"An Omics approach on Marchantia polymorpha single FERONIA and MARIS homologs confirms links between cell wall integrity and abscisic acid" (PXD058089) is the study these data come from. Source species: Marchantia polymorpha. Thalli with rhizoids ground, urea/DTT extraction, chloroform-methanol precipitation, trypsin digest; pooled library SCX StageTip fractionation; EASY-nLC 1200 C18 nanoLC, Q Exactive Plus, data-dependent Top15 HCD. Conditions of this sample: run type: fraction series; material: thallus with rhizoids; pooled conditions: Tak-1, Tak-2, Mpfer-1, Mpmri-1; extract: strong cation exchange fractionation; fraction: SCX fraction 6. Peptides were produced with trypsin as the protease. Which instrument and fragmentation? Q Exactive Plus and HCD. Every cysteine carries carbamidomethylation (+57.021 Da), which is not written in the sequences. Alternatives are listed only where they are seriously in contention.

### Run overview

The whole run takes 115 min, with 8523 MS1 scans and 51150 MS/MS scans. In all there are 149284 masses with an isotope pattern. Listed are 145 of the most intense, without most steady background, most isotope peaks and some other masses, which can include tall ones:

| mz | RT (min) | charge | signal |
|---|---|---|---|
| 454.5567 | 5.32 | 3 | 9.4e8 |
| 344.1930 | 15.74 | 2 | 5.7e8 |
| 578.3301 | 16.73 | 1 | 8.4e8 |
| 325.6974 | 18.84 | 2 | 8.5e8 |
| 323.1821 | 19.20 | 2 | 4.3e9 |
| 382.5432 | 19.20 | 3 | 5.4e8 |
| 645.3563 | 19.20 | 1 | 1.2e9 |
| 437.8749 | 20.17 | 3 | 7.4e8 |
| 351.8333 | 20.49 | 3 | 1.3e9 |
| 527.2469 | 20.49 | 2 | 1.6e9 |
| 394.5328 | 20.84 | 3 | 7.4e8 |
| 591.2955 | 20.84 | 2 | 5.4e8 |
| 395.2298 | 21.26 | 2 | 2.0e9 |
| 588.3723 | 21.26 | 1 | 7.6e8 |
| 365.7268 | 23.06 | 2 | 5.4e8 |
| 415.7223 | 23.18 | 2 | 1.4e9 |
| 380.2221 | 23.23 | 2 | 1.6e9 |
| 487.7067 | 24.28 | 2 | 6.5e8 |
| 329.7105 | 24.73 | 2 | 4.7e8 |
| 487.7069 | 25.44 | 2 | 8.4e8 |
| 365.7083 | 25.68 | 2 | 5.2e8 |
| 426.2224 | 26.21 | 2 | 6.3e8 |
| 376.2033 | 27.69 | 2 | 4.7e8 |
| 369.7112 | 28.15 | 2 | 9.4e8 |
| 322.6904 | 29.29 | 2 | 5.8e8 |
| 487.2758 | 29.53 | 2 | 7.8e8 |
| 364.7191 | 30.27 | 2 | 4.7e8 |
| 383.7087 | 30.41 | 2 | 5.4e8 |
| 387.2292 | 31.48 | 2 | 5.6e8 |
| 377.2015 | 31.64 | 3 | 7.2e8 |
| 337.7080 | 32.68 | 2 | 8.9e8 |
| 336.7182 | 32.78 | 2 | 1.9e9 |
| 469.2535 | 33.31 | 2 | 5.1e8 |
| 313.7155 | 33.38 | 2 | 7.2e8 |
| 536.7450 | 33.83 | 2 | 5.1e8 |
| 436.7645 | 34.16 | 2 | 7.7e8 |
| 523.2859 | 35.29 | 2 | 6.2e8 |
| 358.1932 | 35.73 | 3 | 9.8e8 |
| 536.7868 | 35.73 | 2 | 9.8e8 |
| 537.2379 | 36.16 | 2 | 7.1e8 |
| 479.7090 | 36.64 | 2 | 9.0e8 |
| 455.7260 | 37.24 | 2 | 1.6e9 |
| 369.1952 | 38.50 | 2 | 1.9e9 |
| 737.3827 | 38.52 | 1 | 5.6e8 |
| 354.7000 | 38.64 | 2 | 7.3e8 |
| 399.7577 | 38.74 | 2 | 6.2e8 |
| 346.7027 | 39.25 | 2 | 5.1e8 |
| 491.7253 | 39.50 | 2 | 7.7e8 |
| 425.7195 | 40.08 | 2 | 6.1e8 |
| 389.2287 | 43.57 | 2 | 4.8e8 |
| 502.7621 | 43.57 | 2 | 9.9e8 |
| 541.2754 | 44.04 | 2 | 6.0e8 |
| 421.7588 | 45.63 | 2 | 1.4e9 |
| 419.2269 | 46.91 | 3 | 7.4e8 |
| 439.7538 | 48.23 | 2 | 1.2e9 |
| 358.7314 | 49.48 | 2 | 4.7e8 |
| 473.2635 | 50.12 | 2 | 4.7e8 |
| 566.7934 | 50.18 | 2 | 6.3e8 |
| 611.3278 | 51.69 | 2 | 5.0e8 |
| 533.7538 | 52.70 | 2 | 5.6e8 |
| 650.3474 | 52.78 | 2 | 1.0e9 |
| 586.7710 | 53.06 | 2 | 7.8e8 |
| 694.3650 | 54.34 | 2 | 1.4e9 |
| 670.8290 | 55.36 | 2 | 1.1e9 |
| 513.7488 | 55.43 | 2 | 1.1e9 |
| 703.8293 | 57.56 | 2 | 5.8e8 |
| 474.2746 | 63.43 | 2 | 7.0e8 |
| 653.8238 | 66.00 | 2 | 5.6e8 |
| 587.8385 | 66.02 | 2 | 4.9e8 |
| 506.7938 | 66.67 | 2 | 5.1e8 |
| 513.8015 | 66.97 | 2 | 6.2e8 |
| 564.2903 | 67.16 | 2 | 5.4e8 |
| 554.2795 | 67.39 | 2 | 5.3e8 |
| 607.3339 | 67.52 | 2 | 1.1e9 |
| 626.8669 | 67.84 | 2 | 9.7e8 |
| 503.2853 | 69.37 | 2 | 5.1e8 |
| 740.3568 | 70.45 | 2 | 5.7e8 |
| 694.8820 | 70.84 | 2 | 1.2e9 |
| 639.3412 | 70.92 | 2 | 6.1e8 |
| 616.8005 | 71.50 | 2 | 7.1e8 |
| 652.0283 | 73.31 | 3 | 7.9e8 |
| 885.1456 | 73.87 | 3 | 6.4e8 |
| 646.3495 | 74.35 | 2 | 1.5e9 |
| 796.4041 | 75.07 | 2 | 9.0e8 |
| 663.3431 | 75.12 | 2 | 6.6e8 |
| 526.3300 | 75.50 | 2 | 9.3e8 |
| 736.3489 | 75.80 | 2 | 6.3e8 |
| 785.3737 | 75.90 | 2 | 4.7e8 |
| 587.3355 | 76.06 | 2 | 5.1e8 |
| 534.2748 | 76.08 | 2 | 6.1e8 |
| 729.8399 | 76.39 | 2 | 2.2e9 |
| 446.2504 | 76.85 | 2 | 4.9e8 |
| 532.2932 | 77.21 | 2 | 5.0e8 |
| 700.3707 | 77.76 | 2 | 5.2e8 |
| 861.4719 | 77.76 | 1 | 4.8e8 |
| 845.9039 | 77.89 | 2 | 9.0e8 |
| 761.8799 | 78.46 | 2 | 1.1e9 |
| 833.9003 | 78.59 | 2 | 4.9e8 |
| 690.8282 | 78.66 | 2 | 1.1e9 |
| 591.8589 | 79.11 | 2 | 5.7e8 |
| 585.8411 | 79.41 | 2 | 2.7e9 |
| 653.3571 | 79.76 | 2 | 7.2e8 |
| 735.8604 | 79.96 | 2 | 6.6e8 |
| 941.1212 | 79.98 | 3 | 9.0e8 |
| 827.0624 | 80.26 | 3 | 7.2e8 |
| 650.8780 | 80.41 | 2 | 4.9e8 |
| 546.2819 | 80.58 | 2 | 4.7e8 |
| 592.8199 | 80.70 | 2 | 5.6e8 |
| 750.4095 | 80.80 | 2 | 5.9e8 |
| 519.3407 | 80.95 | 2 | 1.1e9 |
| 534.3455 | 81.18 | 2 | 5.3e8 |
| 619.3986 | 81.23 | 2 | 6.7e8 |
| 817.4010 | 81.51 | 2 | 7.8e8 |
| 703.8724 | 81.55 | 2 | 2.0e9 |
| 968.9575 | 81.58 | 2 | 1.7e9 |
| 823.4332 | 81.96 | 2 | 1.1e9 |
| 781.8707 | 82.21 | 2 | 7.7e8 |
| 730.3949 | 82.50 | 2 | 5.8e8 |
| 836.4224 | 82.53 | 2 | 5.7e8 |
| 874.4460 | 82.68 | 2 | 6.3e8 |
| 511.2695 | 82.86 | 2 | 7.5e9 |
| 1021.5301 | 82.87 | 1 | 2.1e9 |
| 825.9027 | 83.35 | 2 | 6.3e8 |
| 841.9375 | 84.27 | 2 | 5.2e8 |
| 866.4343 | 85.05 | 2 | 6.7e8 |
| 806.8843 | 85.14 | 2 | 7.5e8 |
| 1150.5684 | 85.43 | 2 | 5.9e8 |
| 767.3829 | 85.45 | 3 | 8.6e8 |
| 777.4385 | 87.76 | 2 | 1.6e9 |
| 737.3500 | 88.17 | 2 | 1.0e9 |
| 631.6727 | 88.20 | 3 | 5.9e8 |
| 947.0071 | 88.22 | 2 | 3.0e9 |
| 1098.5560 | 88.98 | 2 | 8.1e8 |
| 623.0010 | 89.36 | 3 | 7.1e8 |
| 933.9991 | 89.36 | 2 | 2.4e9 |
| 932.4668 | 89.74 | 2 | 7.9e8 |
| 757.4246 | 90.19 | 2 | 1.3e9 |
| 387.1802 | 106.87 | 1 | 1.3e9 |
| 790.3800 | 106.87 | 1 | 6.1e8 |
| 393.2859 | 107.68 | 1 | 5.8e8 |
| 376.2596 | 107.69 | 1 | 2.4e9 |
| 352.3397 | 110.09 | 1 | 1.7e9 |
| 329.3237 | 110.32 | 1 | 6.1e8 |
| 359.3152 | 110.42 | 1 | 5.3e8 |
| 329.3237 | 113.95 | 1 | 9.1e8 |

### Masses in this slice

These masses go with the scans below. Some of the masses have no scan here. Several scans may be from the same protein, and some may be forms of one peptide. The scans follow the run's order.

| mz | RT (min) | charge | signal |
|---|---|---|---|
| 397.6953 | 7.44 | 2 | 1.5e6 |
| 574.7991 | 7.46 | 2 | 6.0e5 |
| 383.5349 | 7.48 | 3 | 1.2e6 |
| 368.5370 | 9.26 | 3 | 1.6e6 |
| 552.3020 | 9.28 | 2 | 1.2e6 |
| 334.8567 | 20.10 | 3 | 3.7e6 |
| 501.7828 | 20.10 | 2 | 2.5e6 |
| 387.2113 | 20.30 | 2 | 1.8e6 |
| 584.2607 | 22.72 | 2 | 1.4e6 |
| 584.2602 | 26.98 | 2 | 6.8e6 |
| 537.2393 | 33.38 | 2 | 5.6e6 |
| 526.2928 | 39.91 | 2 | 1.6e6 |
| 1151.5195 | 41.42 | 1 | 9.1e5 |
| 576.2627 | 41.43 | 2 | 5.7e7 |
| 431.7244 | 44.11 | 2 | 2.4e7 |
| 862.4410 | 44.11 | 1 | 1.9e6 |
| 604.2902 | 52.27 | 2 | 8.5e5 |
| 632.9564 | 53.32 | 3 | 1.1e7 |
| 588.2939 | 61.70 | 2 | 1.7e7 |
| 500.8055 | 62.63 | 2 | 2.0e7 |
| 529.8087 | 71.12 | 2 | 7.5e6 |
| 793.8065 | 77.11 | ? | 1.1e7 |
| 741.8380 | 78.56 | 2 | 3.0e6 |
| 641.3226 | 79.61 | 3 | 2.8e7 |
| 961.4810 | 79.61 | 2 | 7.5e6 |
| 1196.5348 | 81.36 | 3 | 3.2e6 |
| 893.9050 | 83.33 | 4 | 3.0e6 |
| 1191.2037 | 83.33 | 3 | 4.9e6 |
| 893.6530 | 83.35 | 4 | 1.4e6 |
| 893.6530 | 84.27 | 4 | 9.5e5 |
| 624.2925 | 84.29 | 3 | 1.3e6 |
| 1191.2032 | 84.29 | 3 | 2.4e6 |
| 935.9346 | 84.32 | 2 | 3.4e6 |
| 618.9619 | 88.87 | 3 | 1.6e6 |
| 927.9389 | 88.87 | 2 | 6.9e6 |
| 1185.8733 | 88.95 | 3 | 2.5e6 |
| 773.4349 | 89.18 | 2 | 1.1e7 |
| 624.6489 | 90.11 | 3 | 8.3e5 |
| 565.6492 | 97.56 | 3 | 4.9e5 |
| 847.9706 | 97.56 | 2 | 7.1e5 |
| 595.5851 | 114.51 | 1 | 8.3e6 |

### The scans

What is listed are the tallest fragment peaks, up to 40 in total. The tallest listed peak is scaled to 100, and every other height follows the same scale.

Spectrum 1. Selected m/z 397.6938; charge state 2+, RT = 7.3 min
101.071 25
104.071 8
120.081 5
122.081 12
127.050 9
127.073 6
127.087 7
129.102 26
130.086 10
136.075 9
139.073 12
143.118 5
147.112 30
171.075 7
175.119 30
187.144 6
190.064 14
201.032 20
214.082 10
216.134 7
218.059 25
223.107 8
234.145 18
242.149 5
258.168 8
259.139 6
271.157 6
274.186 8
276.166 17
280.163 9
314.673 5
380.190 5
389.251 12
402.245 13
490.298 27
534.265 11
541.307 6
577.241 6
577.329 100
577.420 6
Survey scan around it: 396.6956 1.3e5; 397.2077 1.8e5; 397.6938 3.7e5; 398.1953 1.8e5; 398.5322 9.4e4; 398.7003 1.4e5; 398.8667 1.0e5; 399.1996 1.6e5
What each peak is: {"175.119": "y1+", "276.166": "y2+", "389.251": "y3+", "490.298": "y4+", "577.329": "y5+", "218.059": "b2+", "259.139": "y2-NH3+", "280.163": "y5-H2O++", "190.064": "a2+"}
Plausible peptides:
  GCSTITR 90%

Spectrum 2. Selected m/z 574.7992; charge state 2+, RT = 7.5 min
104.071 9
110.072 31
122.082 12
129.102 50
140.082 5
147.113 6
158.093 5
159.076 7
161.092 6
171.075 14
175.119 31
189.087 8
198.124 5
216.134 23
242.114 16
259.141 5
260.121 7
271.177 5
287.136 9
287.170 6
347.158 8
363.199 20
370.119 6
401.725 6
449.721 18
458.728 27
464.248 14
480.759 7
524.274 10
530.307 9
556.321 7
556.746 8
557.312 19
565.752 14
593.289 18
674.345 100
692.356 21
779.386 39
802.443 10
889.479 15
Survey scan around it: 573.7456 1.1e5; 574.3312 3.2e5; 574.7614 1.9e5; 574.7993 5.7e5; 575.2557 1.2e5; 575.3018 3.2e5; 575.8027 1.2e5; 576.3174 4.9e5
What each peak is: {"175.119": "y1+", "363.199": "y3+", "674.345": "y6+", "802.443": "y7+", "401.725": "y7++", "889.479": "y8+", "480.759": "y9++", "524.274": "y10++", "189.087": "b2+", "260.121": "b3+", "347.158": "b4+", "158.093": "y1-NH3+", "171.075": "b2-H2O+", "242.114": "b3-H2O+", "161.092": "a2+", "159.076": "internal-SA", "198.124": "internal-SK-H2O", "216.134": "internal-SK", "287.170": "internal-ASK"}
Plausible peptides:
  TSASKPVDTSR 99%

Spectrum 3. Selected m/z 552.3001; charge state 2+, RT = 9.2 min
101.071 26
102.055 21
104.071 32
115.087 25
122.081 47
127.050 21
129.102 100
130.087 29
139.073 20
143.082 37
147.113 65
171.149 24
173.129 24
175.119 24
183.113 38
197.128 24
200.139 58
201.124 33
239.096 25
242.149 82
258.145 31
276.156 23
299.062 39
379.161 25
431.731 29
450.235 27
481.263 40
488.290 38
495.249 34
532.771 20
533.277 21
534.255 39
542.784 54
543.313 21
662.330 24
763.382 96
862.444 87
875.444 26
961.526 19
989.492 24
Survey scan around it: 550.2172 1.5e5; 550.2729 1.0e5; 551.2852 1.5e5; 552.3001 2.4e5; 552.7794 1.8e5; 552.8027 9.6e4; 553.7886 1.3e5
What each peak is: {"147.113": "y1+", "276.156": "y2+", "662.330": "y5+", "763.382": "y6+", "862.444": "y7+", "431.731": "y7++", "961.526": "y8+", "481.263": "y8++", "143.082": "b2+", "242.149": "b3+", "129.102": "y1-H2O+", "130.087": "y1-NH3+", "258.145": "y2-H2O+", "115.087": "a2+", "102.055": "Imm-E"}
Plausible peptides:
  AAVVTEKEEK 99%

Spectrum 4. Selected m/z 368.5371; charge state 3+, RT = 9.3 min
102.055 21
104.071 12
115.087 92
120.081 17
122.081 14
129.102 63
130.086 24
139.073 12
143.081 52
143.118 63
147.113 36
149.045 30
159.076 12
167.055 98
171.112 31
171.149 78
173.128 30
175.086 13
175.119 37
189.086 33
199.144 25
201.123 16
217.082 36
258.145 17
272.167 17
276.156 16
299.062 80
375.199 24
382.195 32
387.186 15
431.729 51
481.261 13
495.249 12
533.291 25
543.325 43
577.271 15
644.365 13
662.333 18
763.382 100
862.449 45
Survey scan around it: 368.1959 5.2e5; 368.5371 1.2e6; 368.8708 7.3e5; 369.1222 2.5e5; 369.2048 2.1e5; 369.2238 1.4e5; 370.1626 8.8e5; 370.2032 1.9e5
Same neutral mass as scan 3, in a different charge state and at about the same time. The peaks in common include that scan's b2+, y1+, y2+, y5+, y6+, y7+, y7++ and y8++.
What each peak is: {"147.113": "y1+", "276.156": "y2+", "533.291": "y4+", "662.333": "y5+", "763.382": "y6+", "382.195": "y6++", "862.449": "y7+", "431.729": "y7++", "481.261": "y8++", "143.081": "b2+", "129.102": "y1-H2O+", "130.086": "y1-NH3+", "258.145": "y2-H2O+", "387.186": "y3-H2O+", "115.087": "a2+", "102.055": "Imm-E"}
Plausible peptides:
  AAVVTEKEEK 99%

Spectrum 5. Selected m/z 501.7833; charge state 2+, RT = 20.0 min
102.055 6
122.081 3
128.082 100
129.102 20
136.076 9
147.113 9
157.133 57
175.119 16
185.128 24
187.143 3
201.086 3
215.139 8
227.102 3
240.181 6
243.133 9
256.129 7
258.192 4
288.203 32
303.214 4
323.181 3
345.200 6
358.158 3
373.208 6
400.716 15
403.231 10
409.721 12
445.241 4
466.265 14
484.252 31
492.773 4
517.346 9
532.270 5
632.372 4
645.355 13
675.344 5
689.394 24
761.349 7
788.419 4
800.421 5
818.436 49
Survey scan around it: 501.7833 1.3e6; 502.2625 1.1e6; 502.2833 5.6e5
What each peak is: {"175.119": "y1+", "303.214": "y2+", "517.346": "y4+", "632.372": "y5+", "689.394": "y6+", "345.200": "y6++", "818.436": "y7+", "409.721": "y7++", "466.265": "y8++", "185.128": "b2+", "800.421": "y7-H2O+", "400.716": "y7-H2O++", "157.133": "a2+", "492.773": "parent-H2O++", "187.143": "internal-TI-CO", "215.139": "internal-TI", "243.133": "internal-LE", "102.055": "Imm-E"}
Plausible peptides:
  ALEGDTIKR 99%

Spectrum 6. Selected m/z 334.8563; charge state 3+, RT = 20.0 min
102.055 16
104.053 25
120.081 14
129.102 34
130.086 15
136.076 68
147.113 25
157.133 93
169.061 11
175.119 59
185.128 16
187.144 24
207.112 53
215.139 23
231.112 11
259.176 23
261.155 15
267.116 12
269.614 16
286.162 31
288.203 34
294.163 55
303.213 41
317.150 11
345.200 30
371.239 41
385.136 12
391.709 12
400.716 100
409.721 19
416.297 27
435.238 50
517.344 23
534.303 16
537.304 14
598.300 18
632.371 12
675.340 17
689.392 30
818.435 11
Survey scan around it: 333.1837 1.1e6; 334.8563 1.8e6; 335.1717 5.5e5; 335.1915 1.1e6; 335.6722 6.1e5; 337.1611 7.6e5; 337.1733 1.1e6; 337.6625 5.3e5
The same neutral mass as scan 5, in a different charge state and at about the same time. The peaks in common include scan 5's y1+, y2+, y4+, y5+, y6+, y6++, y7+ and y7++.
What each peak is: {"175.119": "y1+", "303.213": "y2+", "416.297": "y3+", "517.344": "y4+", "259.176": "y4++", "632.371": "y5+", "689.392": "y6+", "345.200": "y6++", "818.435": "y7+", "409.721": "y7++", "185.128": "b2+", "400.716": "y7-H2O++", "157.133": "a2+", "187.144": "internal-TI-CO", "215.139": "internal-TI", "102.055": "Imm-E"}
Plausible peptides:
  ALEGDTIKR 99%

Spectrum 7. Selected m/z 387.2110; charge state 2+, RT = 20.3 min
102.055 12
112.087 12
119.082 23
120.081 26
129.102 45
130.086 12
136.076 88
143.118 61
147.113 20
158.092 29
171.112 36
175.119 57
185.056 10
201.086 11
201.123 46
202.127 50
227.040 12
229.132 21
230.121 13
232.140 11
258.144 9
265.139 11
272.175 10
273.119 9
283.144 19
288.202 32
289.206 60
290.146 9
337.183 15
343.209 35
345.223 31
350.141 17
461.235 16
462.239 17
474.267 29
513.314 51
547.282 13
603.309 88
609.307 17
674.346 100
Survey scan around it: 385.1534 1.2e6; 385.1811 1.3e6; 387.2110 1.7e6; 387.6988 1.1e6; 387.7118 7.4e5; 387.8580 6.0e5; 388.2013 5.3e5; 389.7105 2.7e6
What each peak is: {"232.140": "y2+", "345.223": "y3+", "474.267": "y4+", "603.309": "y5+", "674.346": "y6+", "171.112": "b2+", "143.118": "a2+", "102.055": "Imm-E", "112.087": "Imm-R-NH3"}
Plausible peptides:
  VAEELRG 85%
  AVEEVAR 5%

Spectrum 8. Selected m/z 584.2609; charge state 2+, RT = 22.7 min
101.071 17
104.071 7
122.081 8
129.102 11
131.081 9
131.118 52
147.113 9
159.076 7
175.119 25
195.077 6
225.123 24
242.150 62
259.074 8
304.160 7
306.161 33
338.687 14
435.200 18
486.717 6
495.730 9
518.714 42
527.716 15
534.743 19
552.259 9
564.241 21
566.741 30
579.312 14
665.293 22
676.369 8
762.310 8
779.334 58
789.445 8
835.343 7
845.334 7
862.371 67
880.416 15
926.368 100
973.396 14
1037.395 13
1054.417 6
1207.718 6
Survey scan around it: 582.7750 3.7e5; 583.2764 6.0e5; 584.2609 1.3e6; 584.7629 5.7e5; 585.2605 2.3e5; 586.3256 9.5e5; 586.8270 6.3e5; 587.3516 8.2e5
What each peak is: {"175.119": "y1+", "306.161": "y2+", "435.200": "y3+", "564.241": "y4+", "665.293": "y5+", "779.334": "y6+", "926.368": "y7+", "1054.417": "y8+", "527.716": "y8++", "242.150": "b2+", "862.371": "b7+", "762.310": "y6-NH3+", "1037.395": "y8-NH3+", "518.714": "y8-H2O++", "225.123": "b2-NH3+", "845.334": "b7-NH3+", "552.259": "parent-CH4SO++", "101.071": "Imm-Q"}
Plausible peptides:
  LQM[Oxidation]NTEEMR 99%

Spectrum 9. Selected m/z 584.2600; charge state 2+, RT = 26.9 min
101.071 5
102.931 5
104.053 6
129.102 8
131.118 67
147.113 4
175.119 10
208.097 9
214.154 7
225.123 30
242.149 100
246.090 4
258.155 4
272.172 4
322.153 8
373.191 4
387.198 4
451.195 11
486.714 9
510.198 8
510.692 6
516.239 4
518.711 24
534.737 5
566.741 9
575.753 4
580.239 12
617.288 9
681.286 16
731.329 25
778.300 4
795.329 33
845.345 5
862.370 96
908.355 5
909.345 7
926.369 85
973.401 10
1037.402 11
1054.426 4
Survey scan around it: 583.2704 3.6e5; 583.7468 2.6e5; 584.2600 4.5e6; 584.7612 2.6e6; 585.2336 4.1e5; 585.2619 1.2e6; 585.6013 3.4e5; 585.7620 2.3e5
Same precursor as scan 8, but 4 min later. A modification may sit on another residue here, which would move the fragments between the two sites. The peaks in common include that scan's b2+, y1+, y7+ and y8+.
What each peak is: {"175.119": "y1+", "322.153": "y2+", "451.195": "y3+", "580.239": "y4+", "681.286": "y5+", "795.329": "y6+", "926.369": "y7+", "1054.426": "y8+", "242.149": "b2+", "373.191": "b3+", "258.155": "y2-CH4SO+", "387.198": "y3-CH4SO+", "516.239": "y4-CH4SO+", "617.288": "y5-CH4SO+", "731.329": "y6-CH4SO+", "778.300": "y6-NH3+", "862.370": "y7-CH4SO+", "908.355": "y7-H2O+", "909.345": "y7-NH3+", "1037.402": "y8-NH3+", "518.711": "y8-H2O++", "225.123": "b2-NH3+", "214.154": "a2+", "246.090": "internal-MN", "101.071": "Imm-Q", "104.053": "Imm-M"}
Plausible peptides:
  LQMNTEEM[Oxidation]R 99%

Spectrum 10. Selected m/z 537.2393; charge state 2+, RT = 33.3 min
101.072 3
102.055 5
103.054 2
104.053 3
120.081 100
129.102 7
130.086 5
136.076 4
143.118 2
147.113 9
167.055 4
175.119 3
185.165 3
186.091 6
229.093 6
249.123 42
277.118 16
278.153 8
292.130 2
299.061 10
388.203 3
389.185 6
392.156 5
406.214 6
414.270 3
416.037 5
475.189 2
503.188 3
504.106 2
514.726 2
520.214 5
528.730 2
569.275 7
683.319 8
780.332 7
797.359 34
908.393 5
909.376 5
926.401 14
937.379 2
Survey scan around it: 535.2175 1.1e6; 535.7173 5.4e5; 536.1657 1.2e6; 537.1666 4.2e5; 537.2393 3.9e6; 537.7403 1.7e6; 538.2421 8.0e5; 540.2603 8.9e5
What each peak is: {"147.113": "y1+", "278.153": "y2+", "406.214": "y3+", "569.275": "y4+", "683.319": "y5+", "797.359": "y6+", "926.401": "y7+", "277.118": "b2+", "129.102": "y1-H2O+", "130.086": "y1-NH3+", "388.203": "y3-H2O+", "389.185": "y3-NH3+", "780.332": "y6-NH3+", "908.393": "y7-H2O+", "909.376": "y7-NH3+", "249.123": "a2+", "528.730": "parent-NH3++", "229.093": "internal-NN", "292.130": "internal-YQ", "392.156": "internal-NNY", "520.214": "internal-NNYQ", "101.072": "Imm-Q", "102.055": "Imm-E", "104.053": "Imm-M", "120.081": "Imm-F", "136.076": "Imm-Y"}
Plausible peptides:
  FENNYQMK 99%

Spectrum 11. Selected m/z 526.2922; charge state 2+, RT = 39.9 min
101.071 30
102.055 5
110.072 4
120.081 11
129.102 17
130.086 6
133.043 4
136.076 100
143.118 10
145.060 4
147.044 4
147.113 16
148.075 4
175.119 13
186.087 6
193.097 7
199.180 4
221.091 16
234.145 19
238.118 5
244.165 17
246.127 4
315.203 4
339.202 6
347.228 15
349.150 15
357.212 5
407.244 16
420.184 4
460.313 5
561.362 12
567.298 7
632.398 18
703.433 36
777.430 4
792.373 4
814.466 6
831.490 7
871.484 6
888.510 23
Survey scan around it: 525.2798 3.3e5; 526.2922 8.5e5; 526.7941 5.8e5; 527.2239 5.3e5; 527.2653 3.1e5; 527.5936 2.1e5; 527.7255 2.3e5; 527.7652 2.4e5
What each peak is: {"147.113": "y1+", "234.145": "y2+", "347.228": "y3+", "460.313": "y4+", "561.362": "y5+", "632.398": "y6+", "703.433": "y7+", "831.490": "y8+", "888.510": "y9+", "221.091": "b2+", "349.150": "b3+", "420.184": "b4+", "129.102": "y1-H2O+", "130.086": "y1-NH3+", "814.466": "y8-NH3+", "407.244": "y8-H2O++", "871.484": "y9-NH3+", "193.097": "a2+", "186.087": "internal-GQ", "357.212": "internal-AATI", "101.071": "Imm-Q", "136.076": "Imm-Y"}
Plausible peptides:
  YGQAATIISK 99%

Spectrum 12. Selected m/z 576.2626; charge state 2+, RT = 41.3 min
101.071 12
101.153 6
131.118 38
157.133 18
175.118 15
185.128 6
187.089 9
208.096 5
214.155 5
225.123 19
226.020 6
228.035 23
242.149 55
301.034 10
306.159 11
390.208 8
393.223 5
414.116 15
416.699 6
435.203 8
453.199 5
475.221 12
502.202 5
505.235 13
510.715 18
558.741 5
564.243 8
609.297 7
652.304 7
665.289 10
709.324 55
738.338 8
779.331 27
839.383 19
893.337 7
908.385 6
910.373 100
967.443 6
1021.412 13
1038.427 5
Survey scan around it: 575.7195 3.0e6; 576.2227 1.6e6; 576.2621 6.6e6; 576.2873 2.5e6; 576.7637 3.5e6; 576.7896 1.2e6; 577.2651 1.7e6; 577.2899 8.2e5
Against scan 9, this peptide measures about 15.99 Da lighter. Recurring here: that scan's b2+ and y1+. Moved by the same mass: that scan's y2+ to 306.159, y3+ to 435.203, y4+ to 564.243, y5+ to 665.289, y6+ to 779.331.
What each peak is: {"175.118": "y1+", "306.159": "y2+", "435.203": "y3+", "564.243": "y4+", "665.289": "y5+", "779.331": "y6+", "910.373": "y7+", "1038.427": "y8+", "242.149": "b2+", "1021.412": "y8-NH3+", "510.715": "y8-H2O++", "225.123": "b2-NH3+", "214.155": "a2+", "101.071": "Imm-Q"}
Plausible peptides:
  LQMNTEEMR 99%

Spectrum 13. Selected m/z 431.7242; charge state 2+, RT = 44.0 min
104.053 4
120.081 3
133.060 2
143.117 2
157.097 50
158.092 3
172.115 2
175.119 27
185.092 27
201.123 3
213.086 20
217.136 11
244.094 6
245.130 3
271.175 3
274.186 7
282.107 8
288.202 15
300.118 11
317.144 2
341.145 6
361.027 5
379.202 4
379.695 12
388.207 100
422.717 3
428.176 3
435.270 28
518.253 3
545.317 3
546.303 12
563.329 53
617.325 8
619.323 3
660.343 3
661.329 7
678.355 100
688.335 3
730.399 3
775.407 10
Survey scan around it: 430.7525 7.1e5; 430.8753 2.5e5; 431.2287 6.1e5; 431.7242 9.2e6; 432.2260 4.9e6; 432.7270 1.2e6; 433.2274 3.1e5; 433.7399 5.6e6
What each peak is: {"175.119": "y1+", "288.202": "y2+", "435.270": "y3+", "563.329": "y4+", "678.355": "y5+", "775.407": "y6+", "388.207": "y6++", "185.092": "b2+", "300.118": "b3+", "428.176": "b4+", "158.092": "y1-NH3+", "271.175": "y2-NH3+", "545.317": "y4-H2O+", "546.303": "y4-NH3+", "660.343": "y5-H2O+", "661.329": "y5-NH3+", "379.202": "y6-H2O++", "379.695": "y6-NH3++", "282.107": "b3-H2O+", "157.097": "a2+", "422.717": "parent-H2O++", "213.086": "internal-PD", "244.094": "internal-DQ", "341.145": "internal-PDQ", "120.081": "Imm-F"}
Plausible peptides:
  SPDQFLR 99%

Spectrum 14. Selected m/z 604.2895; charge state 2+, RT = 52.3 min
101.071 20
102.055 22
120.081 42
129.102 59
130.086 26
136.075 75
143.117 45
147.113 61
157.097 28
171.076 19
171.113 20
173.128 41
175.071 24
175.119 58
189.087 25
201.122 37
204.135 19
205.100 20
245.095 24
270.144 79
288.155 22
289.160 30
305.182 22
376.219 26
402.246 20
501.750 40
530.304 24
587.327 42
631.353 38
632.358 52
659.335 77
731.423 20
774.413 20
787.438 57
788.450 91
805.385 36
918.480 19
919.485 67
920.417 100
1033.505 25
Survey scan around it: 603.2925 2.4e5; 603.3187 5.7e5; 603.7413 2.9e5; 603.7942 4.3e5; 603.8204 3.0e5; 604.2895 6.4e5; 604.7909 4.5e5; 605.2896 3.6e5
What each peak is: {"175.119": "y1+", "289.160": "y2+", "402.246": "y3+", "530.304": "y4+", "587.327": "y5+", "920.417": "y7+", "1033.505": "y8+", "175.071": "b2+", "288.155": "b3+", "270.144": "b3-H2O+", "101.071": "Imm-Q"}
Plausible peptides:
  SSIDW[Dioxidation]GQINR 90%

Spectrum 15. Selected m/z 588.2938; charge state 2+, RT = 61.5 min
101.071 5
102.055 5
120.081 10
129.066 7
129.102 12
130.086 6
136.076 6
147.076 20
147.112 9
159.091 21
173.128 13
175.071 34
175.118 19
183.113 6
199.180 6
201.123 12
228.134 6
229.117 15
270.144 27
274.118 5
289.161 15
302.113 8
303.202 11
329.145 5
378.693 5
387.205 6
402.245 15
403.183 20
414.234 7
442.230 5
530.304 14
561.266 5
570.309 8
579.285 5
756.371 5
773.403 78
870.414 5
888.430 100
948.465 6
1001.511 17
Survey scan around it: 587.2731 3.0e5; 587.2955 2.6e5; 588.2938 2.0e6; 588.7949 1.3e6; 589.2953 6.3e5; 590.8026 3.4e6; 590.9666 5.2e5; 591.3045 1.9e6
Relative to scan 14, the neutral mass is about 31.99 Da lighter. Shared peaks include that scan's b2+, y1+, y2+, y3+ and y4+. Moved by the same mass: that scan's y7+ to 888.430, y8+ to 1001.511.
What each peak is: {"175.118": "y1+", "289.161": "y2+", "402.245": "y3+", "530.304": "y4+", "773.403": "y6+", "387.205": "y6++", "888.430": "y7+", "1001.511": "y8+", "175.071": "b2+", "403.183": "b4+", "756.371": "y6-NH3+", "378.693": "y6-NH3++", "270.144": "b3-H2O+", "147.076": "a2+", "579.285": "parent-H2O++", "173.128": "internal-SI-CO", "183.113": "internal-SI-H2O", "201.123": "internal-SI", "228.134": "internal-IN", "229.117": "internal-ID", "274.118": "internal-DW-CO", "302.113": "internal-DW", "101.071": "Imm-Q", "159.091": "Imm-W"}
Plausible peptides:
  SSIDWGQINR 99%

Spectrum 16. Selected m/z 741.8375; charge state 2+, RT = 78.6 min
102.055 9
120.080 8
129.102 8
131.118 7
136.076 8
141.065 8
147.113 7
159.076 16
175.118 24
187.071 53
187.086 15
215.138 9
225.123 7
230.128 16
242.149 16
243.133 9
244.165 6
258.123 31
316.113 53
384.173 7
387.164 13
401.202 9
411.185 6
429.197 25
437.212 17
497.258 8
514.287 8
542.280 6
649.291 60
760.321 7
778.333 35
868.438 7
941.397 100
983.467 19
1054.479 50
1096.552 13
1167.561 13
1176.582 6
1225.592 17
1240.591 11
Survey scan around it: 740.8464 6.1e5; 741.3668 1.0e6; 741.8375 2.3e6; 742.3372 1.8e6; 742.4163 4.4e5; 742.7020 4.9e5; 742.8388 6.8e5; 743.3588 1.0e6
What each peak is: {"175.118": "y1+", "437.212": "y3+", "649.291": "y5+", "778.333": "y6+", "941.397": "y7+", "1054.479": "y8+", "1167.561": "y9+", "187.071": "b2+", "316.113": "b3+", "429.197": "b4+", "542.280": "b5+", "760.321": "y6-H2O+", "411.185": "b4-H2O+", "159.076": "a2+", "401.202": "a4+", "514.287": "a5+", "215.138": "internal-EL-CO", "225.123": "internal-EL-H2O", "243.133": "internal-EL", "102.055": "Imm-E", "120.080": "Imm-F", "136.076": "Imm-Y"}
Plausible peptides:
  GEELLYEPDFDR 99%

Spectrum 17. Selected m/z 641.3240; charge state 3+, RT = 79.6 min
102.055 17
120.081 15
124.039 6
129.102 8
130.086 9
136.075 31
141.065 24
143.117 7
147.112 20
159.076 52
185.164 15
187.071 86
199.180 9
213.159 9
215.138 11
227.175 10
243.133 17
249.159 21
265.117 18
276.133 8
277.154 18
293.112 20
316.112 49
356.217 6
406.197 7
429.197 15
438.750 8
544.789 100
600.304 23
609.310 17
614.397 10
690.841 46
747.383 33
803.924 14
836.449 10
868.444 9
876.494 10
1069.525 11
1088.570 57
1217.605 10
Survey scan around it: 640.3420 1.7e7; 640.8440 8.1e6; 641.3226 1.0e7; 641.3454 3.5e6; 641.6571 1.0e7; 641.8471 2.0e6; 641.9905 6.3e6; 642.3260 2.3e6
Relative to scan 16, the neutral mass is about 439.29 Da heavier. Recurring here: that scan's b2+, b3+ and b4+. Shifted by that mass: that scan's y1+ to 614.397 (y5+ here), y3+ to 876.494 (y7+ here), y5+ to 1088.570 (y9+ here), y6+ to 1217.605 (y10+ here).
What each peak is: {"147.112": "y1+", "614.397": "y5+", "876.494": "y7+", "438.750": "y7++", "1088.570": "y9+", "544.789": "y9++", "1217.605": "y10+", "609.310": "y10++", "690.841": "y11++", "747.383": "y12++", "803.924": "y13++", "868.444": "y14++", "187.071": "b2+", "316.112": "b3+", "429.197": "b4+", "129.102": "y1-H2O+", "130.086": "y1-NH3+", "600.304": "y10-H2O++", "159.076": "a2+", "199.180": "internal-LL-CO", "215.138": "internal-EL-CO", "227.175": "internal-LL", "243.133": "internal-EL", "249.159": "internal-LY-CO", "265.117": "internal-YE-CO", "277.154": "internal-LY", "293.112": "internal-YE", "356.217": "internal-ELL", "406.197": "internal-LYE", "102.055": "Imm-E", "120.081": "Imm-F", "136.075": "Imm-Y"}
Plausible peptides:
  GEELLYEPDFDRTPLK 99%

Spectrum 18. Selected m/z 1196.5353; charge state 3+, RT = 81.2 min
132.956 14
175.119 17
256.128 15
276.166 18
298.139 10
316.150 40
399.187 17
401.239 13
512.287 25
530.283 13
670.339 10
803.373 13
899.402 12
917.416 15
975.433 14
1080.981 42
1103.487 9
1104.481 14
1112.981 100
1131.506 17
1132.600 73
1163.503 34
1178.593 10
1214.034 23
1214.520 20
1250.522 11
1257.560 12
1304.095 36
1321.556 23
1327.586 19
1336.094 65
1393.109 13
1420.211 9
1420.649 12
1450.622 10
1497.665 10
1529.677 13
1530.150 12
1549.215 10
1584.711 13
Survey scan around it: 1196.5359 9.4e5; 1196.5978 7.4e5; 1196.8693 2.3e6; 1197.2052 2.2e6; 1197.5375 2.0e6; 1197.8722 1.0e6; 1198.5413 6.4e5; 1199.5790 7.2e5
What each peak is: {"175.119": "y1+", "276.166": "y2+", "512.287": "y4+", "975.433": "y8+", "1103.487": "y9+", "1250.522": "y10+", "1321.556": "y11+", "1420.649": "y12+", "1112.981": "y20++", "1163.503": "y21++", "1214.034": "y22++", "1336.094": "y24++", "1393.109": "y25++", "1450.622": "y26++", "1529.677": "y28++", "316.150": "b3+", "530.283": "b5+", "803.373": "b8+", "917.416": "b9+", "1257.560": "y11-CH4SO+", "1080.981": "y20-CH4SO++", "1104.481": "y20-NH3++", "1131.506": "y21-CH4SO++", "1304.095": "y24-CH4SO++", "1327.586": "y24-NH3++", "1497.665": "y28-CH4SO++", "298.139": "b3-H2O+", "670.339": "b7-H2O+", "899.402": "b9-H2O+", "256.128": "internal-TPG"}
Plausible peptides:
  LSDLTGTDNPFTTPGSAEAEYVAM[Oxidation]QNSM[Oxidation]DHVTR 99%

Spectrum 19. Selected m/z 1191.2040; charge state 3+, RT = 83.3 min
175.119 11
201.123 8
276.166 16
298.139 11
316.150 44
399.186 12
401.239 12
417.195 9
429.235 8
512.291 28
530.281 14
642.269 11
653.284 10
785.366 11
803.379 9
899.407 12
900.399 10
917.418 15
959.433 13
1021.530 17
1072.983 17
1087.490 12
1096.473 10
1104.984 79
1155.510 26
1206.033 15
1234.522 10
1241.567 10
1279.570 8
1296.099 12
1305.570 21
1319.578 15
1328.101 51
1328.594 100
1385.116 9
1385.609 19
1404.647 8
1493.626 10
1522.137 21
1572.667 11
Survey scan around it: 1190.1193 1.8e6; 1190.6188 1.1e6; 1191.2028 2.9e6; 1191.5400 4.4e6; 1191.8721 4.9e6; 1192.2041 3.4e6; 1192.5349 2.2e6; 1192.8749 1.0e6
Compared with scan 18, this peptide measures about 15.99 Da lighter. Shared peaks include scan 18's b3+, b5+, b8+, b9+, y1+, y2+ and y4+. Shifted by that mass: scan 18's y8+ to 959.433, y9+ to 1087.490, y10+ to 1234.522, y11+ to 1305.570, y12+ to 1404.647.
What each peak is: {"175.119": "y1+", "276.166": "y2+", "512.291": "y4+", "959.433": "y8+", "1087.490": "y9+", "1234.522": "y10+", "1305.570": "y11+", "653.284": "y11++", "1404.647": "y12+", "1104.984": "y20++", "1155.510": "y21++", "1206.033": "y22++", "1279.570": "y23++", "1328.101": "y24++", "1385.116": "y25++", "201.123": "b2+", "316.150": "b3+", "429.235": "b4+", "530.281": "b5+", "803.379": "b8+", "917.418": "b9+", "1241.567": "y11-CH4SO+", "1072.983": "y20-CH4SO++", "1096.473": "y20-NH3++", "1296.099": "y24-CH4SO++", "1319.578": "y24-NH3++", "298.139": "b3-H2O+", "785.366": "b8-H2O+", "899.407": "b9-H2O+", "900.399": "b9-NH3+", "401.239": "a4+", "417.195": "internal-SDLT", "1328.594": "y24++ iso1", "1385.609": "y25++ iso1"}
Plausible peptides:
  LSDLTGTDNPFTTPGSAEAEYVAM[Oxidation]QNSMDHVTR 98%

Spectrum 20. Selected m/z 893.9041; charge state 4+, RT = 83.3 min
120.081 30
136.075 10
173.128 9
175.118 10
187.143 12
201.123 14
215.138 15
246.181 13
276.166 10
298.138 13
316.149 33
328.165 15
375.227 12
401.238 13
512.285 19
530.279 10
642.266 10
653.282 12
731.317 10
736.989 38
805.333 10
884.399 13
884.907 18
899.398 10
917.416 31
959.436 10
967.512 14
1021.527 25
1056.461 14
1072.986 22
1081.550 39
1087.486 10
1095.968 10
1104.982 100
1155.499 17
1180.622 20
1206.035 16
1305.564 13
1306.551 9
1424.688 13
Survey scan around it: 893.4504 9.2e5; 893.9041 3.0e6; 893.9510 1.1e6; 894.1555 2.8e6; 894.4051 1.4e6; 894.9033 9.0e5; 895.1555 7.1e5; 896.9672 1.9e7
What each peak is: {"175.118": "y1+", "276.166": "y2+", "512.285": "y4+", "959.436": "y8+", "1087.486": "y9+", "1305.564": "y11+", "653.282": "y11++", "884.399": "y15++", "1056.461": "y19++", "1104.982": "y20++", "736.989": "y20+++", "1155.499": "y21++", "1206.035": "y22++", "201.123": "b2+", "316.149": "b3+", "530.279": "b5+", "917.416": "b9+", "1072.986": "y20-CH4SO++", "1095.968": "y20-H2O++", "298.138": "b3-H2O+", "899.398": "b9-H2O+", "173.128": "a2+", "187.143": "internal-LT-CO", "215.138": "internal-LT", "120.081": "Imm-F", "136.075": "Imm-Y", "884.907": "y15++ iso1"}
Plausible peptides:
  LSDLTGTDNPFTTPGSAEAEYVAM[Oxidation]QNSMDHVTR as its M+1 isotope 90%

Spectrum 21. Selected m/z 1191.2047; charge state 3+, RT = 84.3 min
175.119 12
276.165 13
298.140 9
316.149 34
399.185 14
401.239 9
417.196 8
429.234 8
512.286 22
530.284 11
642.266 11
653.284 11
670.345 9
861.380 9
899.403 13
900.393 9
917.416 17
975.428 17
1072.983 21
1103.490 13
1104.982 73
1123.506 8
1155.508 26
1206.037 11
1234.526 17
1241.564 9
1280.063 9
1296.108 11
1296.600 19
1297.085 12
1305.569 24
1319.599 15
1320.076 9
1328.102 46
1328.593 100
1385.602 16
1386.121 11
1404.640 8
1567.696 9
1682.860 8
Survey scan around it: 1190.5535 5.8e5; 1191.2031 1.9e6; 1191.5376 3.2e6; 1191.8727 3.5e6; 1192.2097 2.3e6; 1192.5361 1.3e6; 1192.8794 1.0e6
Same precursor as scan 19. A modification may sit on another residue here, which would move the fragments between the two sites. Shared peaks include scan 19's y10+, y11+, y11++, y12+, y20++, y21++, y22++ and y24++.
What each peak is: {"175.119": "y1+", "276.165": "y2+", "512.286": "y4+", "861.380": "y7+", "975.428": "y8+", "1103.490": "y9+", "1234.526": "y10+", "1305.569": "y11+", "653.284": "y11++", "1404.640": "y12+", "1567.696": "y13+", "1104.982": "y20++", "1155.508": "y21++", "1206.037": "y22++", "1328.102": "y24++", "316.149": "b3+", "429.234": "b4+", "530.284": "b5+", "917.416": "b9+", "1241.564": "y11-CH4SO+", "1072.983": "y20-CH4SO++", "1123.506": "y21-CH4SO++", "1319.599": "y24-NH3++", "298.140": "b3-H2O+", "670.345": "b7-H2O+", "899.403": "b9-H2O+", "900.393": "b9-NH3+", "401.239": "a4+", "417.196": "internal-SDLT", "1328.593": "y24++ iso1"}
Plausible peptides:
  LSDLTGTDNPFTTPGSAEAEYVAMQNSM[Oxidation]DHVTR 98%

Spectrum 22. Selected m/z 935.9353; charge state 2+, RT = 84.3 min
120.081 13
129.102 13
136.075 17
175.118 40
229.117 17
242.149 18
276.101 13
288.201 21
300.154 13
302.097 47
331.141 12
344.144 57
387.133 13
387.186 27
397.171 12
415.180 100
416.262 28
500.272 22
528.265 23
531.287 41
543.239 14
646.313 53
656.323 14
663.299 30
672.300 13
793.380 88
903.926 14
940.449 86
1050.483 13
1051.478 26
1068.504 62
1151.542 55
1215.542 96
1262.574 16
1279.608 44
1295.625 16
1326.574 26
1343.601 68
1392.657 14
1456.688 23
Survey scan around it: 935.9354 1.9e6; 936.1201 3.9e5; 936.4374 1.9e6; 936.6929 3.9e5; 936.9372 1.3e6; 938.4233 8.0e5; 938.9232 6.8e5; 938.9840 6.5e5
What each peak is: {"175.118": "y1+", "288.201": "y2+", "416.262": "y3+", "531.287": "y4+", "646.313": "y5+", "793.380": "y6+", "940.449": "y7+", "1068.504": "y8+", "1215.542": "y9+", "1343.601": "y10+", "672.300": "y10++", "1456.688": "y11+", "229.117": "b2+", "344.144": "b3+", "415.180": "b4+", "528.265": "b5+", "656.323": "b6+", "1051.478": "y8-NH3+", "1151.542": "y9-CH4SO+", "1279.608": "y10-CH4SO+", "1326.574": "y10-NH3+", "663.299": "y10-H2O++", "397.171": "b4-H2O+", "387.186": "a4+", "500.272": "a5+", "242.149": "internal-LQ", "276.101": "internal-QM[Oxidation]", "300.154": "internal-DAL", "302.097": "internal-DDA", "120.081": "Imm-F"}
Plausible peptides:
  IDDALQM[Oxidation]QFFDDQLR 99%

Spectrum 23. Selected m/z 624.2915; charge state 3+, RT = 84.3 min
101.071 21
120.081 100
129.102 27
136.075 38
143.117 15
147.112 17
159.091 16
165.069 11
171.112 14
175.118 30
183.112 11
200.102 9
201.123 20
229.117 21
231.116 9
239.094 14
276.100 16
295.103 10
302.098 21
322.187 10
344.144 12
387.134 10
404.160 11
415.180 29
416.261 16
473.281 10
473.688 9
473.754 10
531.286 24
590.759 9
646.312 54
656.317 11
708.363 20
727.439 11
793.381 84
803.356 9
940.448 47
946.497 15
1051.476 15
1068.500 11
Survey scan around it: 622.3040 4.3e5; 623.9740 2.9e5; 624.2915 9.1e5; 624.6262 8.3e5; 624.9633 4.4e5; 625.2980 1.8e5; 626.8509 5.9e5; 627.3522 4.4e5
The same neutral mass as scan 22, at another charge and at about the same time. The peaks in common include scan 22's b6+, y1+, y3+, y4+, y5+, y6+, y7+ and y8+.
What each peak is: {"175.118": "y1+", "416.261": "y3+", "531.286": "y4+", "646.312": "y5+", "793.381": "y6+", "940.448": "y7+", "1068.500": "y8+", "229.117": "b2+", "344.144": "b3+", "415.180": "b4+", "656.317": "b6+", "803.356": "b7+", "1051.476": "y8-NH3+", "201.123": "a2+", "276.100": "internal-QM[Oxidation]", "302.098": "internal-DDA", "404.160": "internal-QM[Oxidation]Q", "101.071": "Imm-Q", "120.081": "Imm-F"}
Plausible peptides:
  IDDALQM[Oxidation]QFFDDQLR 99%

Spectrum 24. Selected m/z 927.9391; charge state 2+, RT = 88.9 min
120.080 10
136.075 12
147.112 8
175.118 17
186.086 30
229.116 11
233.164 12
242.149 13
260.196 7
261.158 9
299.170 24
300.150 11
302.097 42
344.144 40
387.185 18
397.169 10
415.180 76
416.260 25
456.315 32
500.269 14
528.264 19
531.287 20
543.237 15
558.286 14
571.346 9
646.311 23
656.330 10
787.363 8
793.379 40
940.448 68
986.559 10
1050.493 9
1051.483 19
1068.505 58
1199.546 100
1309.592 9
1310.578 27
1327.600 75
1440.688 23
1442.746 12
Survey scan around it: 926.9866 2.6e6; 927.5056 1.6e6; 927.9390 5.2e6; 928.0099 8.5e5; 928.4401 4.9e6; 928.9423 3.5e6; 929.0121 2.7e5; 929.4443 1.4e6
Against scan 23, the neutral mass is about 15.99 Da lighter. Recurring here: scan 23's b4+, y1+, y3+, y4+, y5+, y6+, y7+ and y8+. Shifted by that mass: that scan's b7+ to 787.363.
What each peak is: {"175.118": "y1+", "416.260": "y3+", "531.287": "y4+", "646.311": "y5+", "793.379": "y6+", "940.448": "y7+", "1068.505": "y8+", "1199.546": "y9+", "1327.600": "y10+", "1440.688": "y11+", "229.116": "b2+", "344.144": "b3+", "415.180": "b4+", "528.264": "b5+", "787.363": "b7+", "1050.493": "y8-H2O+", "1051.483": "y8-NH3+", "1309.592": "y10-H2O+", "1310.578": "y10-NH3+", "397.169": "b4-H2O+", "387.185": "a4+", "500.269": "a5+", "242.149": "internal-LQ", "302.097": "internal-DDA", "120.080": "Imm-F"}
Plausible peptides:
  IDDALQMQFFDDQLR 99%

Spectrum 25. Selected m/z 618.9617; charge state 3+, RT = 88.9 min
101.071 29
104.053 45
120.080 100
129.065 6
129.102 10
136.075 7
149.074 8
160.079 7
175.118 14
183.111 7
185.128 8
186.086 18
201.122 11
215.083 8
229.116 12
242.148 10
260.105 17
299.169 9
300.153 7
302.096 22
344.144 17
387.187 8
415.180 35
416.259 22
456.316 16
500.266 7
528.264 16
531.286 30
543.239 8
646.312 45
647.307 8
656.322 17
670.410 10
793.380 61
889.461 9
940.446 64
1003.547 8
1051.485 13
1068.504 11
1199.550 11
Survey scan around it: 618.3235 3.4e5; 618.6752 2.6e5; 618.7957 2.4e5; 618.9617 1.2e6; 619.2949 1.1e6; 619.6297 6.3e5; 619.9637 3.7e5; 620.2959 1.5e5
Same neutral mass as scan 24, in a different charge state and at about the same time. The peaks in common include scan 24's y1+, y3+, y4+, y5+, y6+, y7+, y8+ and y9+.
What each peak is: {"175.118": "y1+", "416.259": "y3+", "531.286": "y4+", "646.312": "y5+", "793.380": "y6+", "940.446": "y7+", "1068.504": "y8+", "1199.550": "y9+", "229.116": "b2+", "344.144": "b3+", "415.180": "b4+", "528.264": "b5+", "656.322": "b6+", "1051.485": "y8-NH3+", "201.122": "a2+", "387.187": "a4+", "500.266": "a5+", "185.128": "internal-AL", "242.148": "internal-LQ", "260.105": "internal-QM", "300.153": "internal-DAL", "302.096": "internal-DDA", "101.071": "Imm-Q", "104.053": "Imm-M", "120.080": "Imm-F"}
Plausible peptides:
  IDDALQMQFFDDQLR 99%

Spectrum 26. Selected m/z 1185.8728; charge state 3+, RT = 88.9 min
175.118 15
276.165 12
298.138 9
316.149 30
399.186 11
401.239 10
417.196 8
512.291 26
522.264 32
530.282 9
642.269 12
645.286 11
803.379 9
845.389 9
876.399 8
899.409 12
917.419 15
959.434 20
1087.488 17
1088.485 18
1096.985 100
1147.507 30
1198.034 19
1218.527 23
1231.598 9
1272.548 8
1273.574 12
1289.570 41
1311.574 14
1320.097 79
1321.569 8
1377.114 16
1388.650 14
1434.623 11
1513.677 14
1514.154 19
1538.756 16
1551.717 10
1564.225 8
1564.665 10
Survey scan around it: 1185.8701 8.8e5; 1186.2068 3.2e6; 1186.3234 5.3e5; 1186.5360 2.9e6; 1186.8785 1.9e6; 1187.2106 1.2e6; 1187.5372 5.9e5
Against scan 19, the neutral mass is about 15.99 Da lighter. Shared peaks include that scan's b5+, b8+, b9+, y1+, y2+, y4+, y8+ and y9+. Moved by the same mass, divided by the ion's charge: scan 19's y10+ to 1218.527, y11+ to 1289.570, y11++ to 645.286, y12+ to 1388.650, y20++ to 1096.985.
What each peak is: {"175.118": "y1+", "276.165": "y2+", "512.291": "y4+", "845.389": "y7+", "959.434": "y8+", "1087.488": "y9+", "1218.527": "y10+", "1289.570": "y11+", "645.286": "y11++", "1388.650": "y12+", "1551.717": "y13+", "876.399": "y15++", "1096.985": "y20++", "1147.507": "y21++", "1198.034": "y22++", "1320.097": "y24++", "1377.114": "y25++", "1434.623": "y26++", "1513.677": "y28++", "316.149": "b3+", "530.282": "b5+", "803.379": "b8+", "917.419": "b9+", "1272.548": "y11-NH3+", "1088.485": "y20-NH3++", "1311.574": "y24-NH3++", "298.138": "b3-H2O+", "899.409": "b9-H2O+", "417.196": "internal-SDLT"}
Plausible peptides:
  LSDLTGTDNPFTTPGSAEAEYVAMQNSMDHVTR 95%

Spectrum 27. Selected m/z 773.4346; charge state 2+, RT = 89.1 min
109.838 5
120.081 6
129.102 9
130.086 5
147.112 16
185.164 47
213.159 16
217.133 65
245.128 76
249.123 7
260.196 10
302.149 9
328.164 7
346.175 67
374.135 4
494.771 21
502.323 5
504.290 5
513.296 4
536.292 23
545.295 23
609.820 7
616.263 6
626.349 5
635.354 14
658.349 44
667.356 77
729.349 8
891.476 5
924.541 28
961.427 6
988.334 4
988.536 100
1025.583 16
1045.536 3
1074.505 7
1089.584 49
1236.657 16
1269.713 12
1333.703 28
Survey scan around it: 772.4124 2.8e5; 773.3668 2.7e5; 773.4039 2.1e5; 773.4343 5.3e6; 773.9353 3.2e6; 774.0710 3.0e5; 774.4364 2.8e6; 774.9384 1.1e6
What each peak is: {"147.112": "y1+", "260.196": "y2+", "502.323": "y4+", "891.476": "y7+", "988.536": "y8+", "494.771": "y8++", "1089.584": "y9+", "545.295": "y9++", "1236.657": "y10+", "1333.703": "y11+", "667.356": "y11++", "213.159": "b2+", "129.102": "y1-H2O+", "130.086": "y1-NH3+", "924.541": "y8-CH4SO+", "1025.583": "y9-CH4SO+", "513.296": "y9-CH4SO++", "536.292": "y9-H2O++", "609.820": "y10-H2O++", "1269.713": "y11-CH4SO+", "635.354": "y11-CH4SO++", "658.349": "y11-H2O++", "185.164": "a2+", "217.133": "internal-PF-CO", "245.128": "internal-PF", "249.123": "internal-FT", "328.164": "internal-PFT-H2O", "346.175": "internal-PFT", "374.135": "internal-PEM[Oxidation]", "616.263": "internal-PEM[Oxidation]IE", "729.349": "internal-PEM[Oxidation]IEI", "120.081": "Imm-F"}
Plausible peptides:
  VIPFTPEM[Oxidation]IEILK 99%

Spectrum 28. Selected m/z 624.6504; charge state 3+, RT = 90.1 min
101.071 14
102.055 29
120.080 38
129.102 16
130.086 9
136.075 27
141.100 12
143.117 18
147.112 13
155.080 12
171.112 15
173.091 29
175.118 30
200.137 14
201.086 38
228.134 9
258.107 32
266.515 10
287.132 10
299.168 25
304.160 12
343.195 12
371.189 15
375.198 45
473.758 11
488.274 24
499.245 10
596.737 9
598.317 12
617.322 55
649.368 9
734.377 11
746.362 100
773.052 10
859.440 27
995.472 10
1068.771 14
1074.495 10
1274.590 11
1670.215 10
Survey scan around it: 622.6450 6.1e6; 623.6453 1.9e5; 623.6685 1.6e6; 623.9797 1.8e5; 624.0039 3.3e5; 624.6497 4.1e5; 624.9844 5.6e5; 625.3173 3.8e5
What each peak is: {"175.118": "y1+", "304.160": "y2+", "375.198": "y3+", "488.274": "y4+", "617.322": "y5+", "746.362": "y6+", "859.440": "y7+", "201.086": "b2+", "258.107": "b3+", "371.189": "b4+", "499.245": "b5+", "598.317": "b6+", "287.132": "y2-NH3+", "995.472": "b10-H2O+", "173.091": "a2+", "343.195": "a4+", "143.117": "internal-GI-CO", "171.112": "internal-GI", "200.137": "internal-QV-CO", "228.134": "internal-QV", "299.168": "internal-GIQ", "101.071": "Imm-Q", "102.055": "Imm-E"}
Plausible peptides:
  AEGIQVAENTLEEIAER 99%

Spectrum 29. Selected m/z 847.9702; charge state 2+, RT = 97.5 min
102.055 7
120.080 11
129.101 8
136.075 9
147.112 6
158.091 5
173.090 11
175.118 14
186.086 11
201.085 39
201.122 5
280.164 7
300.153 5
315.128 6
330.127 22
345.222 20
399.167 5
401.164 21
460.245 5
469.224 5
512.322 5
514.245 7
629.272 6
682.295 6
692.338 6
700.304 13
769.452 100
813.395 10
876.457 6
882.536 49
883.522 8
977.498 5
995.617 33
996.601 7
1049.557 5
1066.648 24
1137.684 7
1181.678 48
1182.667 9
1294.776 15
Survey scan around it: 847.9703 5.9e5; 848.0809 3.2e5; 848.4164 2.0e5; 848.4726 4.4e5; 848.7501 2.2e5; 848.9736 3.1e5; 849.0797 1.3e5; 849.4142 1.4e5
What each peak is: {"175.118": "y1+", "345.222": "y3+", "460.245": "y4+", "769.452": "y7+", "882.536": "y8+", "995.617": "y9+", "1066.648": "y10+", "1181.678": "y11+", "1294.776": "y12+", "201.085": "b2+", "330.127": "b3+", "401.164": "b4+", "514.245": "b5+", "629.272": "b6+", "700.304": "b7+", "813.395": "b8+", "158.091": "y1-NH3+", "682.295": "b7-H2O+", "173.090": "a2+", "300.153": "internal-ALD", "102.055": "Imm-E"}
Plausible peptides:
  AEEALDALLPLVDGIR 99%

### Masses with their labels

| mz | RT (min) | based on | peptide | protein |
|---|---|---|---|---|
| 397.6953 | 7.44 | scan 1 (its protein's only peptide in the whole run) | GCSTITR | Rapid ALkalinization Factor (A0A176VR07) (rests on one peptide) |
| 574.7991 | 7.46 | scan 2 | TSASKPVDTSR | Replication factor C subunit 1 (A0A176VQ97) |
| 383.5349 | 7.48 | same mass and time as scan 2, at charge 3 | TSASKPVDTSR | Replication factor C subunit 1 (A0A176VQ97) |
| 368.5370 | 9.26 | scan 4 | AAVVTEKEEK | Fungal lipase-type domain-containing protein (A0A176WHD8) |
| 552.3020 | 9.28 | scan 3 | AAVVTEKEEK | Fungal lipase-type domain-containing protein (A0A176WHD8) |
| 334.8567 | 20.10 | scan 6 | ALEGDTIKR | Uncharacterized protein (A0A176WQK5) |
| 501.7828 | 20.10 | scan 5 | ALEGDTIKR | Uncharacterized protein (A0A176WQK5) |
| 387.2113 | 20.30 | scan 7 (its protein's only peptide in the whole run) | VAEELRG | Rab-GAP TBC domain-containing protein (A0A176VT45) (rests on one peptide) |
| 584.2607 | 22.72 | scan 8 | LQM[Oxidation]NTEEMR | Uncharacterized protein (A0A176WQK5) |
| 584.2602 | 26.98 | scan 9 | LQMNTEEM[Oxidation]R | Uncharacterized protein (A0A176WQK5) |
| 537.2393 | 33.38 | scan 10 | FENNYQMK | Uncharacterized protein (A0A176WQE4) |
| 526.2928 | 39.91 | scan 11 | YGQAATIISK | Fungal lipase-type domain-containing protein (A0A176WHD8) |
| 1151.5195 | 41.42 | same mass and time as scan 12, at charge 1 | LQMNTEEMR | Uncharacterized protein (A0A176WQK5) |
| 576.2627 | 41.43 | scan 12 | LQMNTEEMR | Uncharacterized protein (A0A176WQK5) |
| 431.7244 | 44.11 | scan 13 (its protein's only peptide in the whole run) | SPDQFLR | Uncharacterized protein (A0A176W3T7) (rests on one peptide) |
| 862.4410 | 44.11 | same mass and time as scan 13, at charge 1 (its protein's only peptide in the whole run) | SPDQFLR | Uncharacterized protein (A0A176W3T7) (rests on one peptide) |
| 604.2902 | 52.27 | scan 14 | SSIDW[Dioxidation]GQINR | Uncharacterized protein (A0A176WQK5) |
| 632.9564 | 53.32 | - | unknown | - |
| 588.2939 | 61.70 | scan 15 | SSIDWGQINR | Uncharacterized protein (A0A176WQK5) |
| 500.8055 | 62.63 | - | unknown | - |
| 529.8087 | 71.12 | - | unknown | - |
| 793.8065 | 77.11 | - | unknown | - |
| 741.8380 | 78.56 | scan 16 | GEELLYEPDFDR | Uncharacterized protein (A0A176WQK5) |
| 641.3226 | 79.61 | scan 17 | GEELLYEPDFDRTPLK | Uncharacterized protein (A0A176WQK5) |
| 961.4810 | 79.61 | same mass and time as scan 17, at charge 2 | GEELLYEPDFDRTPLK | Uncharacterized protein (A0A176WQK5) |
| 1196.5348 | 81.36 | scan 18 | LSDLTGTDNPFTTPGSAEAEYVAM[Oxidation]QNSM[Oxidation]DHVTR | Uncharacterized protein (A0A176WQK5) |
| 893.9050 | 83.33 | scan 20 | LSDLTGTDNPFTTPGSAEAEYVAM[Oxidation]QNSMDHVTR as its M+1 isotope | Uncharacterized protein (A0A176WQK5) |
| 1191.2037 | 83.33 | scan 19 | LSDLTGTDNPFTTPGSAEAEYVAM[Oxidation]QNSMDHVTR | Uncharacterized protein (A0A176WQK5) |
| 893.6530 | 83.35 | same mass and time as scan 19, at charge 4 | LSDLTGTDNPFTTPGSAEAEYVAM[Oxidation]QNSMDHVTR | Uncharacterized protein (A0A176WQK5) |
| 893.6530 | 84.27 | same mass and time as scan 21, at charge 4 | LSDLTGTDNPFTTPGSAEAEYVAMQNSM[Oxidation]DHVTR | Uncharacterized protein (A0A176WQK5) |
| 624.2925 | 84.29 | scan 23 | IDDALQM[Oxidation]QFFDDQLR | Uncharacterized protein (A0A176WQE4) |
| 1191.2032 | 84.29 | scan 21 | LSDLTGTDNPFTTPGSAEAEYVAMQNSM[Oxidation]DHVTR | Uncharacterized protein (A0A176WQK5) |
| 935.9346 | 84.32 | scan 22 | IDDALQM[Oxidation]QFFDDQLR | Uncharacterized protein (A0A176WQE4) |
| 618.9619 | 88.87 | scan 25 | IDDALQMQFFDDQLR | Uncharacterized protein (A0A176WQE4) |
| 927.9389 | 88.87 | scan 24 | IDDALQMQFFDDQLR | Uncharacterized protein (A0A176WQE4) |
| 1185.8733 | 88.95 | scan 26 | LSDLTGTDNPFTTPGSAEAEYVAMQNSMDHVTR | Uncharacterized protein (A0A176WQK5) |
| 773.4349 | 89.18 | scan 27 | VIPFTPEM[Oxidation]IEILK | Uncharacterized protein (A0A176WQK5) |
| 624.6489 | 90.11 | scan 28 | AEGIQVAENTLEEIAER | Replication factor C subunit 1 (A0A176VQ97) |
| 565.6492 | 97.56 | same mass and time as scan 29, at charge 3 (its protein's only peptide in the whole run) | AEEALDALLPLVDGIR | Patatin (A0AAF6ANF1) (rests on one peptide) |
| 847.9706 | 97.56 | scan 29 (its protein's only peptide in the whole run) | AEEALDALLPLVDGIR | Patatin (A0AAF6ANF1) (rests on one peptide) |
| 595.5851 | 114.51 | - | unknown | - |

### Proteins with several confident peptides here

- Scans 2 and 28: 2 peptides of Replication factor C subunit 1 (AXG93_4697s1070, A0A176VQ97). These scans cover residues 403-413 and 673-689 of its 1159 residues.
- Scans 3, 4 and 11: 2 peptides of Fungal lipase-type domain-containing protein (AXG93_2190s1240, A0A176WHD8). These scans cover residues 402-411 and 460-469 of its 563 residues.
- Scans 5, 6, 8, 9, 12, 14, 15, 16, 17, 18, 19, 20, 21, 26 and 27: 7 peptides of Uncharacterized protein (AXG93_2587s1150, A0A176WQK5). These scans cover residues 87-95, 189-204, 221-266, 269-277 and 367-376 of its 453 residues.
- Scans 10, 22, 23, 24 and 25: 2 peptides of Uncharacterized protein (AXG93_3253s1090, A0A176WQE4). These scans cover residues 146-160 and 191-198 of its 623 residues.